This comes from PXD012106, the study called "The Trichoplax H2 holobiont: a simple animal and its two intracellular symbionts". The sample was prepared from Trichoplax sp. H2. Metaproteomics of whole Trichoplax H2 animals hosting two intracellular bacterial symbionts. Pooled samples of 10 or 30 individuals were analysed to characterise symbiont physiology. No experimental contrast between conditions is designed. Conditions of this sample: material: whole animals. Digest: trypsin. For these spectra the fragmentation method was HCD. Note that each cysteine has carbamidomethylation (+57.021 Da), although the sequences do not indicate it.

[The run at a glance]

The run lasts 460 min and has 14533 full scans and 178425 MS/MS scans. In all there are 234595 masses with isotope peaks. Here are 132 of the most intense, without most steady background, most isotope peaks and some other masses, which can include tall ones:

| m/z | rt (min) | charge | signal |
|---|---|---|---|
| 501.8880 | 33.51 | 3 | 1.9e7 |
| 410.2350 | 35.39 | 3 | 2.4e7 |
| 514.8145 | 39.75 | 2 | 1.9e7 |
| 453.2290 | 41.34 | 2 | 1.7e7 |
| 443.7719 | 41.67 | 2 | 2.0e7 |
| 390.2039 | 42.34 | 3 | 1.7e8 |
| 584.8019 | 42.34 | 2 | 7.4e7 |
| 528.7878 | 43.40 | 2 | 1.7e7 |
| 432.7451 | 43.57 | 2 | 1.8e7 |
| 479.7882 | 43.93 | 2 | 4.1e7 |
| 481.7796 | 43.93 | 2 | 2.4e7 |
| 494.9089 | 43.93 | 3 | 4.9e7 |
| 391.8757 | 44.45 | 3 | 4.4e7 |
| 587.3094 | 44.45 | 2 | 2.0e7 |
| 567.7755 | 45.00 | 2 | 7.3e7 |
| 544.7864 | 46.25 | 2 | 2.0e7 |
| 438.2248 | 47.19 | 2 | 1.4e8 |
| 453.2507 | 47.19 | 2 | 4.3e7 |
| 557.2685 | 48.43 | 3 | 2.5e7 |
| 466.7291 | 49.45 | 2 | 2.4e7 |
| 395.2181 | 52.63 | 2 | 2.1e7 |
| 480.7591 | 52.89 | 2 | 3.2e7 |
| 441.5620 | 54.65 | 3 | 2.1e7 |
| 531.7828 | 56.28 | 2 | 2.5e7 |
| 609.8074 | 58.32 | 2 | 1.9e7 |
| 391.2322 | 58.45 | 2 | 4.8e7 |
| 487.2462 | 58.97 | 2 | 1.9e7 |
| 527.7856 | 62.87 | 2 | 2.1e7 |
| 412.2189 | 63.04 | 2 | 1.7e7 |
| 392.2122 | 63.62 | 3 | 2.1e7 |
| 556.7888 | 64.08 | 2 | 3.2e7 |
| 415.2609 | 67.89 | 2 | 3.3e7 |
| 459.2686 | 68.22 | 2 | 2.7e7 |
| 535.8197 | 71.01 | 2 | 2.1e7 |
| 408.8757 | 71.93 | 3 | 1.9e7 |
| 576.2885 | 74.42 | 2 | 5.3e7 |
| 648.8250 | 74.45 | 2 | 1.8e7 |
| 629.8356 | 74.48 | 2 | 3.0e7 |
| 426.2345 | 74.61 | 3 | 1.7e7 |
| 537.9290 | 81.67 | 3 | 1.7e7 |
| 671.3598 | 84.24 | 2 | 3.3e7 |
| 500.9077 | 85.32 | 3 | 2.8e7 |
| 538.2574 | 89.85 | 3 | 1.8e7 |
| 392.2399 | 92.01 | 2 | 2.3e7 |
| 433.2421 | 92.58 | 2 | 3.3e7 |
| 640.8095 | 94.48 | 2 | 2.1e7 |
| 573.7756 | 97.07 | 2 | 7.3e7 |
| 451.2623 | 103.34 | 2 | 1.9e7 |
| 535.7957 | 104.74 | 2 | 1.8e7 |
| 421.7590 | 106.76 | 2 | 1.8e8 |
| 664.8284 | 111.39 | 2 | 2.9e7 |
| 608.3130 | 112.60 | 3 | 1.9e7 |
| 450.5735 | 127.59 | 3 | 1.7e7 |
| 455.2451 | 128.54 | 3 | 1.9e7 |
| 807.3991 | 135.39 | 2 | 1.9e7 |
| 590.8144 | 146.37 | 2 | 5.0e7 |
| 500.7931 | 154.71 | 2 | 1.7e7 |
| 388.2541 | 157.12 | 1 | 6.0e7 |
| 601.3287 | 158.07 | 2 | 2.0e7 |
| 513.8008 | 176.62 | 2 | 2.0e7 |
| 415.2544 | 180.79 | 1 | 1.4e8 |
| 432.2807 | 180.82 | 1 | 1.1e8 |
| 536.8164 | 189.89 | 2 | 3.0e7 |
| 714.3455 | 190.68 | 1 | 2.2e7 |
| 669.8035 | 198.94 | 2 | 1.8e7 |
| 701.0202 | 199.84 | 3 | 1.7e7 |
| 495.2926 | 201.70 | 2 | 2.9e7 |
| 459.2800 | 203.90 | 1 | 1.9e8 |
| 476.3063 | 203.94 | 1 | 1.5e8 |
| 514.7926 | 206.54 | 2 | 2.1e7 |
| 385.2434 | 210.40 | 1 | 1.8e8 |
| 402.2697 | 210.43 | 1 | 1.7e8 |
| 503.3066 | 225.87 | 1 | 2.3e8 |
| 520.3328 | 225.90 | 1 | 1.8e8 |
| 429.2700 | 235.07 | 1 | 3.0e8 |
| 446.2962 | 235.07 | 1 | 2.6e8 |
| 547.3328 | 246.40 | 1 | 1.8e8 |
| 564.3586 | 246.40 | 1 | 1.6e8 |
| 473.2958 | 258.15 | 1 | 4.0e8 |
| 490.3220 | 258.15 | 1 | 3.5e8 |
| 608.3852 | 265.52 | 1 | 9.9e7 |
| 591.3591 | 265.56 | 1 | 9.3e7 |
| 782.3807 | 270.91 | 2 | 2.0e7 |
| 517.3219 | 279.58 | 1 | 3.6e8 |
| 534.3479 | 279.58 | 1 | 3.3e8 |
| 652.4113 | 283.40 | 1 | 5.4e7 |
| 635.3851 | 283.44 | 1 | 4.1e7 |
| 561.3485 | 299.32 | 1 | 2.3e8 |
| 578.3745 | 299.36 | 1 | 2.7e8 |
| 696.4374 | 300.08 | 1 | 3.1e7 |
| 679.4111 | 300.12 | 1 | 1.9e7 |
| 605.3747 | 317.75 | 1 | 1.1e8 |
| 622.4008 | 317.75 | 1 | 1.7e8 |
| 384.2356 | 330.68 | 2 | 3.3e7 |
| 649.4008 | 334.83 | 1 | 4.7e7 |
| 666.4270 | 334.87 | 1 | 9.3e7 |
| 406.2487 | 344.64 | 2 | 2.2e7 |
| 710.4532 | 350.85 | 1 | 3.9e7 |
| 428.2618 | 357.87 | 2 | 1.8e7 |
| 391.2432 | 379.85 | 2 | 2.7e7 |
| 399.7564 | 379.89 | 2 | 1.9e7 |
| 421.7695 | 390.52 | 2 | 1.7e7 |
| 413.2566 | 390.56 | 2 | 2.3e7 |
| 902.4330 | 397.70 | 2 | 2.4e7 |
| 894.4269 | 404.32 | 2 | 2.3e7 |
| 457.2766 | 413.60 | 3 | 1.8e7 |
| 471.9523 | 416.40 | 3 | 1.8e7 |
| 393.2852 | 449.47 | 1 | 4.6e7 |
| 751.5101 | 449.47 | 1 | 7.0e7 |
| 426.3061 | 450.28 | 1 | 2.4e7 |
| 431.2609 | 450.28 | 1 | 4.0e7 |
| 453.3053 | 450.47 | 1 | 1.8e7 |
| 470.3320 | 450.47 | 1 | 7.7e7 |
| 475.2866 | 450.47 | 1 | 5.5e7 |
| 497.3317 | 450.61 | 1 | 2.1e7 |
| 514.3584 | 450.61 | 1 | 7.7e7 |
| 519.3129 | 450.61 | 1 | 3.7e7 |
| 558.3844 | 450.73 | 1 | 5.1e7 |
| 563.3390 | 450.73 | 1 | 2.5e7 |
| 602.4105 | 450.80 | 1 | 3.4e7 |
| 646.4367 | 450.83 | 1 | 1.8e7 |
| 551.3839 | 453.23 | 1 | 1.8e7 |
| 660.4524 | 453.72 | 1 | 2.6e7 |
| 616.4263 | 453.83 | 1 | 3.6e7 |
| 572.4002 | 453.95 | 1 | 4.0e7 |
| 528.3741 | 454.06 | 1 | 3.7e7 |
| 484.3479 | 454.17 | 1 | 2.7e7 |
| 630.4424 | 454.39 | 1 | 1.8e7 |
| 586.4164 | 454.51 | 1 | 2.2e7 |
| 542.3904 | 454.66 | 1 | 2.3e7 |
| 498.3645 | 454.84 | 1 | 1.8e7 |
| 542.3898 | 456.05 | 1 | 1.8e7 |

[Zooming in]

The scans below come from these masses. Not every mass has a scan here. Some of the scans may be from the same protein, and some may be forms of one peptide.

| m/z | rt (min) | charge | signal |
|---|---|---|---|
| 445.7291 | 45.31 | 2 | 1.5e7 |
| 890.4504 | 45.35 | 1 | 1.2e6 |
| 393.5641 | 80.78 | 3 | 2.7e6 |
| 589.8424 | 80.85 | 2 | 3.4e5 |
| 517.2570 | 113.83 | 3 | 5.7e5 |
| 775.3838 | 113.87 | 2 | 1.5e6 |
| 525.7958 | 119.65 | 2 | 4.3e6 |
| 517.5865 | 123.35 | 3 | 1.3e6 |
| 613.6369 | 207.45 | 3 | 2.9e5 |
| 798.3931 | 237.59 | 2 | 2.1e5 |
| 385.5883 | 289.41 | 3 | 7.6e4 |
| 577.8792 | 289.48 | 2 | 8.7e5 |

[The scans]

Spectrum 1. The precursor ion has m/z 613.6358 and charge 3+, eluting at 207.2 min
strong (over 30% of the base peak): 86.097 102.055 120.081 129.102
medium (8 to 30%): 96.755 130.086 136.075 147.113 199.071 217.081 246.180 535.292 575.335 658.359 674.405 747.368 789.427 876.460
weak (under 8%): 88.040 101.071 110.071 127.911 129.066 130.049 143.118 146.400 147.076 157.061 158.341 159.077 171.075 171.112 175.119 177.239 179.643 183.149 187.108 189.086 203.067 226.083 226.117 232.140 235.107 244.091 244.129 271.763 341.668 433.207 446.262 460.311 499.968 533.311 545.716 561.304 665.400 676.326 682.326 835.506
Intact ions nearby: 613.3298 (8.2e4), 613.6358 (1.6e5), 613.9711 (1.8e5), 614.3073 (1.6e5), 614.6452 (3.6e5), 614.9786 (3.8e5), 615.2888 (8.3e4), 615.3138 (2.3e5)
Interpreted peaks: 147.113 y1 +K, 246.180 y2 +V, 460.311 y4 +TI, 575.335 y5 +D, 674.405 y6 +V, 789.427 y7 +D, 876.460 y8 +S, 244.129 b2 +DK, 561.304 b5 +FGI, 676.326 b6 +D, 747.368 b7 +A, 129.102 y1-H2O, 130.086 y1-NH3, 226.117 b2-H2O, 88.040 a1, 143.118 int GI-CO, 159.077 int AS, 171.112 int GI, 189.086 int SE-CO, 199.071 int SE-H2O, 203.067 int SD, 217.081 int SE, 433.207 int FGID, 86.097 imm. L/I, 102.055 imm. E, 120.081 imm. F
Best hit: DKFGIDASESDVDTIVK [99%]
Protein: Phosphotransferase (TRIADDRAFT_50939, B3S8Y6, Trichoplax adhaerens)

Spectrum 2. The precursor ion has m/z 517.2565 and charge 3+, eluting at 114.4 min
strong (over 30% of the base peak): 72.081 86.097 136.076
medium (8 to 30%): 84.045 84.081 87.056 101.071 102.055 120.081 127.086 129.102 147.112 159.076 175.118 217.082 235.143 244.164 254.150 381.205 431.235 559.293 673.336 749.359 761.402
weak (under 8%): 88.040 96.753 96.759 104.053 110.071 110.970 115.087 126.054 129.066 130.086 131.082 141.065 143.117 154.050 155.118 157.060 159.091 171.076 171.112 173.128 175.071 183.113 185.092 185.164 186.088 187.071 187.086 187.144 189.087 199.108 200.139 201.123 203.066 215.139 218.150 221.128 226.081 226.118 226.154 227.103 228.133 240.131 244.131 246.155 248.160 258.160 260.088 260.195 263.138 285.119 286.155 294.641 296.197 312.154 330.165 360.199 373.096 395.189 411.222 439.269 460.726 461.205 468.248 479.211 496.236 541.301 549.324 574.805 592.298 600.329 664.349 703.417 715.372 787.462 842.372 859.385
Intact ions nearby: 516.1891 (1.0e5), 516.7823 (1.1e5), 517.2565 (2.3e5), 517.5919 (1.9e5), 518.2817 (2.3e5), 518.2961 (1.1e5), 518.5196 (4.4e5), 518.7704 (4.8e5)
Interpreted peaks: 175.118 y1 +R, 246.155 y2 +A, 360.199 y3 +N, 431.235 y4 +A, 559.293 y6 +GA, 673.336 y7 +N, 263.138 b2 +YV, 479.211 b4 +SE, 592.298 b5 +I, 842.372 y9-NH3, 461.205 b4-H2O, 235.143 a2, 312.154 int SEI-H2O, 330.165 int SEI, 72.081 imm. V, 84.045 imm. E-H2O, 86.097 imm. L/I, 87.056 imm. N, 102.055 imm. E, 136.076 imm. Y
Best hit: YVSEIVGENGAANAR [99%]
Protein: Phosphotransferase (TRIADDRAFT_50939, B3S8Y6, Trichoplax adhaerens)

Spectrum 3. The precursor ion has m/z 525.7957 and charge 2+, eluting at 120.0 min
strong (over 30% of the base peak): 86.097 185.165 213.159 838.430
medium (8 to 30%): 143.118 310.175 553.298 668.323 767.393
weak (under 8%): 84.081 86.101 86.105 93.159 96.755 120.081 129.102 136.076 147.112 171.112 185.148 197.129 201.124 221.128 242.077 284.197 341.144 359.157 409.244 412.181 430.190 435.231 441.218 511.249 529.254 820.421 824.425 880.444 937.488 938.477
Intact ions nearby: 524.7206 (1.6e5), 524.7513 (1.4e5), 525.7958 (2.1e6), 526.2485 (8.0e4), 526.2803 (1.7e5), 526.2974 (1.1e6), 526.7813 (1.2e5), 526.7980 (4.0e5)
Interpreted peaks: 147.112 y1 +K, 310.175 y2 +Y, 409.244 y3 +V, 553.298 y5 +GS, 668.323 y6 +D, 767.393 y7 +V, 838.430 y8 +A, 213.159 b2 +IV, 284.197 b3 +A, 129.102 y1-H2O, 820.421 y8-H2O, 185.165 a2, 143.118 int VA-CO, 171.112 int VA, 359.157 int VDGS, 84.081 imm. K-NH3, 86.097 imm. L/I, 136.076 imm. Y
Best hit: IVAVDGSVYK [99%]
Protein: Phosphotransferase (TRIADDRAFT_50939, B3S8Y6, Trichoplax adhaerens)

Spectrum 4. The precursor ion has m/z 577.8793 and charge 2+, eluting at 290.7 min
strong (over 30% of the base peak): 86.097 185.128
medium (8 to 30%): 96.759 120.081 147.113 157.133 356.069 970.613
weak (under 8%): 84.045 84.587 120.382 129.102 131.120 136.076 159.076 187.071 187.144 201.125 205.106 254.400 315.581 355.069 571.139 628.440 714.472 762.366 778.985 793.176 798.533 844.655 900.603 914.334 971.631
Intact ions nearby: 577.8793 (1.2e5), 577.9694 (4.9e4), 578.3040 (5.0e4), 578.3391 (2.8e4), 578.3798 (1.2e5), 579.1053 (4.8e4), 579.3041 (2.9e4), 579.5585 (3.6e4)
Interpreted peaks: 147.113 y1 +K, 628.440 y6, 798.533 y8 +GI, 970.613 y10 +AT, 185.128 b2 +LA, 129.102 y1-H2O, 157.133 a2, 159.076 int TG, 86.097 imm. L/I
Best hit: LAATGIAAILLK [90%]
Protein: Phosphotransferase (TRIADDRAFT_50939, B3S8Y6, Trichoplax adhaerens)

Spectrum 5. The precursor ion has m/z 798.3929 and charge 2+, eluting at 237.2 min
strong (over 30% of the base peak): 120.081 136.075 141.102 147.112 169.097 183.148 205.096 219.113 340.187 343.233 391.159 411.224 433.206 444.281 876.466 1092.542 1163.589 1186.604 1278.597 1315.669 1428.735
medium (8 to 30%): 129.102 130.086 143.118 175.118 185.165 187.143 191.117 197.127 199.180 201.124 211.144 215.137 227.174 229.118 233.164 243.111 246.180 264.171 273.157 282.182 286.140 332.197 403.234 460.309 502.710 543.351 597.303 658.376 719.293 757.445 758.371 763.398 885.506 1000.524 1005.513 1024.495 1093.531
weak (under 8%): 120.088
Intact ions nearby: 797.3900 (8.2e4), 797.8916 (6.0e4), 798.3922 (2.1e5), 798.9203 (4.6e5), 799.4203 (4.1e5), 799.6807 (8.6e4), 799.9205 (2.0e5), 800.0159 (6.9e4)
Relative to scan 1, the neutral mass is about 243.11 Da lighter. Recurring here: that scan's y1, y2, y4 and y8. Shifted by that mass: that scan's b6 to 433.206 (b4 here).
Interpreted peaks: 147.112 y1 +K, 246.180 y2 +V, 460.309 y4 +TI, 876.466 y8, 1005.513 y9 +E, 1092.542 y10 +S, 1163.589 y11 +A, 1278.597 y12 +D, 205.096 b2 +FG, 433.206 b4 +ID, 129.102 y1-H2O, 130.086 y1-NH3, 286.140 int GID, 120.081 imm. F
Best hit: FGIDASESDVDTIVK [99%]
Protein: Phosphotransferase (TRIADDRAFT_50939, B3S8Y6, Trichoplax adhaerens)
Looks chimeric with: APIEWDQVDVTPVK, 2+, precursor 798.92. Ions: 169.097 b2, 282.182 b3, 343.233 y3, 411.224 b4, 444.281 y4, 543.351 y5, 597.303 b5, 658.376 y6, 757.445 y7, 885.506 y8, 1000.524 y9, 1186.604 y10, 1428.735 y12

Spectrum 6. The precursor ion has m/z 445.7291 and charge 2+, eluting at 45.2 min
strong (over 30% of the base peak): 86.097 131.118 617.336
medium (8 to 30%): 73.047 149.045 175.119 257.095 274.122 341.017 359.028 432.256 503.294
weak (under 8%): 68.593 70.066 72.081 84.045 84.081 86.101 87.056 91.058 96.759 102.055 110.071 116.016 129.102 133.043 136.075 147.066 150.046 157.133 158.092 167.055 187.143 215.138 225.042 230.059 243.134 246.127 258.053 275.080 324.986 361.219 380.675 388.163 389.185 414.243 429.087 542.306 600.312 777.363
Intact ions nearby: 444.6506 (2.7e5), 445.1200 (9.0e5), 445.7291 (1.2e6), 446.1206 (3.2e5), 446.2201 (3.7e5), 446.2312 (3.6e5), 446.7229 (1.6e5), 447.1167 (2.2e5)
Interpreted peaks: 175.119 y1 +R, 361.219 y3 +SV, 432.256 y4 +A, 503.294 y5 +A, 617.336 y6 +N, 777.363 y7 +C, 389.185 y7^2, 274.122 b2 +LC, 388.163 b3 +N, 158.092 y1-NH3, 414.243 y4-H2O, 600.312 y6-NH3, 380.675 y7-NH3^2, 246.127 a2, 275.080 int CN, 72.081 imm. V, 86.097 imm. L/I, 87.056 imm. N, 133.043 imm. C(cam)
Best hit: LCNAASVR [99%]
Protein: Phosphotransferase (TRIADDRAFT_50939, B3S8Y6, Trichoplax adhaerens)

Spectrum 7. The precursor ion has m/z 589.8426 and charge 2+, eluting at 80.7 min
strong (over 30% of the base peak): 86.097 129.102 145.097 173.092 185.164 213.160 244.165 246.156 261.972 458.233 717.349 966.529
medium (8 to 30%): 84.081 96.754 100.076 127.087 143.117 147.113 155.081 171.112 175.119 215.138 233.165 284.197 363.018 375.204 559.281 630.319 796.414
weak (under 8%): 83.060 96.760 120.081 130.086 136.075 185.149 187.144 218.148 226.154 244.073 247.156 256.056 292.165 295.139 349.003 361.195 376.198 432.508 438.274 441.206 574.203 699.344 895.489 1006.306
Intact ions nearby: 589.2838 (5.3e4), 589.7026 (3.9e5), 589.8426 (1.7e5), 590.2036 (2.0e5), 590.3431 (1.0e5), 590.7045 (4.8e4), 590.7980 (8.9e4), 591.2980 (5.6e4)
Compared with scan 3, this peptide measures about 128.09 Da heavier. Recurring here: scan 3's b2, b3 and y1. Shifted by that mass: scan 3's y2 to 438.274 (y3 here), y6 to 796.414 (y7 here), y7 to 895.489 (y8 here), y8 to 966.529 (y9 here).
Interpreted peaks: 147.113 y1 +K, 438.274 y3 +YK, 796.414 y7, 895.489 y8 +V, 966.529 y9 +A, 213.160 b2 +IV, 284.197 b3 +A, 129.102 y1-H2O, 130.086 y1-NH3, 185.164 a2, 84.081 imm. K-NH3, 86.097 imm. L/I, 136.075 imm. Y
Best hit: IVAVDGSVYKK [99%]
Protein: Phosphotransferase (TRIADDRAFT_50939, B3S8Y6, Trichoplax adhaerens)

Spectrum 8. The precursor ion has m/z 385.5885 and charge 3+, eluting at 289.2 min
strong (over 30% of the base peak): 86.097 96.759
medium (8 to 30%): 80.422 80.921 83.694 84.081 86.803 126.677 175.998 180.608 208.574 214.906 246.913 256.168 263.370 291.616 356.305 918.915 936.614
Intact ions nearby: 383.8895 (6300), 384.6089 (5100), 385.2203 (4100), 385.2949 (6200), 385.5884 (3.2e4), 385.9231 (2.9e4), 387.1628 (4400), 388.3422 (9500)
Interpreted peaks: 256.168 b3 +LAA, 84.081 imm. K-NH3, 86.097 imm. L/I
Best hit: LAATGIAAILLK [60%]
Protein: Phosphotransferase (TRIADDRAFT_50939, B3S8Y6, Trichoplax adhaerens), if the peptide is right

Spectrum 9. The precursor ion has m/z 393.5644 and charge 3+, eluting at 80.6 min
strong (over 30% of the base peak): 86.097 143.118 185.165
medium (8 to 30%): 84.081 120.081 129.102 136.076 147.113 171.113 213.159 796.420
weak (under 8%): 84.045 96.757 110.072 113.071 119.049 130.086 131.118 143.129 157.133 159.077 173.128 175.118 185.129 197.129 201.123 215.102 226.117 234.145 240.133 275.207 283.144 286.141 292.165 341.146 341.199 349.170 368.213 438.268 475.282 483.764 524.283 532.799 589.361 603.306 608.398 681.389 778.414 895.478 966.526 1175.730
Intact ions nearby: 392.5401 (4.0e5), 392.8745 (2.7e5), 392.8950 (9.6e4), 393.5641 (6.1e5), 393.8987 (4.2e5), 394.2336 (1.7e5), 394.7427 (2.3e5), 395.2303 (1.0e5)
Same neutral mass as scan 7, at another charge and at about the same time. The peaks in common include that scan's b2, y1, y3, y7, y8 and y9.
Interpreted peaks: 147.113 y1 +K, 275.207 y2 +K, 438.268 y3 +Y, 681.389 y6 +GSV, 341.199 y6^2, 796.420 y7 +D, 895.478 y8 +V, 966.526 y9 +A, 483.764 y9^2, 213.159 b2 +IV, 129.102 y1-H2O, 130.086 y1-NH3, 778.414 y7-H2O, 185.165 a2, 143.118 int VA-CO, 171.113 int VA, 215.102 int VD, 286.141 int AVD, 292.165 int YK, 84.081 imm. K-NH3, 86.097 imm. L/I, 136.076 imm. Y
Best hit: IVAVDGSVYKK [99%]
Protein: Phosphotransferase (TRIADDRAFT_50939, B3S8Y6, Trichoplax adhaerens)

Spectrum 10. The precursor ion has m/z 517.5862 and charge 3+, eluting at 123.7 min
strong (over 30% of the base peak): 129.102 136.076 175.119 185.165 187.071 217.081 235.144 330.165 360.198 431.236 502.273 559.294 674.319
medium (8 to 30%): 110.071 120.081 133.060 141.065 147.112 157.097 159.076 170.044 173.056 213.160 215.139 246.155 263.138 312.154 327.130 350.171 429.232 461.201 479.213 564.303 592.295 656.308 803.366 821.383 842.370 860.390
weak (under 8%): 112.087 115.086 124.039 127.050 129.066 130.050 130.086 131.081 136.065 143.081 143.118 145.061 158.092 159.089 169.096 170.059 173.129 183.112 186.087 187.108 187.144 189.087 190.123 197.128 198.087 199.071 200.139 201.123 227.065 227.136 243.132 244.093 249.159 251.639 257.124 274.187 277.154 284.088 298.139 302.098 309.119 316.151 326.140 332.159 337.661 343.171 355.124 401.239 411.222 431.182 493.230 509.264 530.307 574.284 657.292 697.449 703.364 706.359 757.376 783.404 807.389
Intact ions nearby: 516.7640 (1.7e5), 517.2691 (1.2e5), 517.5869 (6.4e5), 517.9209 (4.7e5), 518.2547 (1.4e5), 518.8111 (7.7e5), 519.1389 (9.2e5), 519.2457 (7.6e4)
Relative to scan 2, this peptide measures about 0.99 Da heavier. Shared peaks include scan 2's b2, b4, b5, y1, y2, y3, y4 and y6. Moved by the same mass: scan 2's y7 to 674.319.
Interpreted peaks: 175.119 y1 +R, 246.155 y2 +A, 360.198 y3 +N, 431.236 y4 +A, 502.273 y5 +A, 251.639 y5^2, 559.294 y6 +G, 674.319 y7 +N[+0.9840], 337.661 y7^2, 803.366 y8 +E, 860.390 y9 +G, 263.138 b2 +YV, 350.171 b3 +S, 479.213 b4 +E, 592.295 b5 +I, 158.092 y1-NH3, 343.171 y3-NH3, 657.292 y7-NH3, 842.370 y9-H2O, 332.159 b3-H2O, 461.201 b4-H2O, 574.284 b5-H2O, 235.144 a2, 564.303 a5, 115.086 int AA-CO, 129.066 int GA, 129.102 int VG-CO, 143.081 int AA, 145.061 int N[+0.9840]G-CO, 157.097 int VG, 159.076 int GE-CO, 169.096 int VS-H2O, 173.056 int N[+0.9840]G, 185.165 int IV-CO, 186.087 int AN, 187.071 int GE, 187.108 int VS, 189.087 int SE-CO, 199.071 int SE-H2O, 213.160 int IV, 215.139 int EI-CO, 217.081 int SE, 243.132 int EI, 244.093 int N[+0.9840]GA, 257.124 int AAN, 284.088 int GEN[+0.9840]-H2O, 298.139 int VSE-H2O, 302.098 int GEN[+0.9840], 312.154 int SEI-H2O, 316.151 int VSE, 330.165 int SEI, 429.232 int VSEI, 112.087 imm. R-NH3, 136.076 imm. Y
Best hit: YVSEIVGEN[+0.9840]GAANAR [99%]
Protein: Phosphotransferase (TRIADDRAFT_50939, B3S8Y6, Trichoplax adhaerens)

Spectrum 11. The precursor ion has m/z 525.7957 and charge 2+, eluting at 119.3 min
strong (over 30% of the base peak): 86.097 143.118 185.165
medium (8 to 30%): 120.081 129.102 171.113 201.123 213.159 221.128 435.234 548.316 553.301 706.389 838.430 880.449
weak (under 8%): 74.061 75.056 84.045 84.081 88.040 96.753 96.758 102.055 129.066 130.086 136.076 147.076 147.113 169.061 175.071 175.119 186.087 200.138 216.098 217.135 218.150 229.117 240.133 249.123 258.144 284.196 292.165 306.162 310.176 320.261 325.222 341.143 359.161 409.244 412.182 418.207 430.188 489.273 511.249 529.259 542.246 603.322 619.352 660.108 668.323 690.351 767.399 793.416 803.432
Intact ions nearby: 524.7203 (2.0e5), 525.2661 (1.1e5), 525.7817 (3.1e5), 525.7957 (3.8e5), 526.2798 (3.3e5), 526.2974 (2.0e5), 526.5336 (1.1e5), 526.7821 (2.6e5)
Same precursor as scan 3. Recurring here: that scan's b3, y1, y2, y3, y5, y6, y7 and y8.
Interpreted peaks: 147.113 y1 +K, 310.176 y2 +Y, 409.244 y3 +V, 553.301 y5 +GS, 668.323 y6 +D, 767.399 y7 +V, 838.430 y8 +A, 213.159 b2 +IV, 284.196 b3 +A, 129.102 y1-H2O, 130.086 y1-NH3, 292.165 y2-H2O, 185.165 a2, 84.081 imm. K-NH3, 86.097 imm. L/I, 88.040 imm. D, 136.076 imm. Y
Best hit: IVAVDGSVYK [99%]
Protein: Phosphotransferase (TRIADDRAFT_50939, B3S8Y6, Trichoplax adhaerens)
Looks chimeric with: GISSSALPYR, 2+, precursor 525.78. Ions: 171.113 b2, 175.119 y1, 258.144 b3, 435.234 y3, 548.316 y4, 619.352 y5, 706.389 y6, 793.416 y7, 880.449 y8

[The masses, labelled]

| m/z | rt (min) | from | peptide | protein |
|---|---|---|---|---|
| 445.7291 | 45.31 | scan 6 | LCNAASVR | Phosphotransferase (B3S8Y6) |
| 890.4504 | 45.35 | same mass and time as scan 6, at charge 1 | LCNAASVR | Phosphotransferase (B3S8Y6) |
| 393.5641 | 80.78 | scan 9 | IVAVDGSVYKK | Phosphotransferase (B3S8Y6) |
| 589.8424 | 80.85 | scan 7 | IVAVDGSVYKK | Phosphotransferase (B3S8Y6) |
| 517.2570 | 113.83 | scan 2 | YVSEIVGENGAANAR | Phosphotransferase (B3S8Y6) |
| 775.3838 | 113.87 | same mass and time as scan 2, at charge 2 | YVSEIVGENGAANAR | Phosphotransferase (B3S8Y6) |
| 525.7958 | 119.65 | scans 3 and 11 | IVAVDGSVYK | Phosphotransferase (B3S8Y6) |
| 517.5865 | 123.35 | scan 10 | YVSEIVGEN[+0.9840]GAANAR | Phosphotransferase (B3S8Y6) |
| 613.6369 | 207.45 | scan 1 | DKFGIDASESDVDTIVK | Phosphotransferase (B3S8Y6) |
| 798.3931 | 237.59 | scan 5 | FGIDASESDVDTIVK | Phosphotransferase (B3S8Y6) |
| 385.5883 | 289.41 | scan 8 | LAATGIAAILLK (uncertain) | Phosphotransferase (B3S8Y6), if the peptide is right |
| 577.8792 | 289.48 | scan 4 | LAATGIAAILLK | Phosphotransferase (B3S8Y6) |

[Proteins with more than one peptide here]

- Scans 1, 2, 3, 4, 5, 6, 7, 9, 10 and 11: 7 peptides of Phosphotransferase (TRIADDRAFT_50939, B3S8Y6, Trichoplax adhaerens). These scans cover residues 291-305, 310-334, 338-349 and 357-367 of its 410 residues. Scan 8 may belong here too.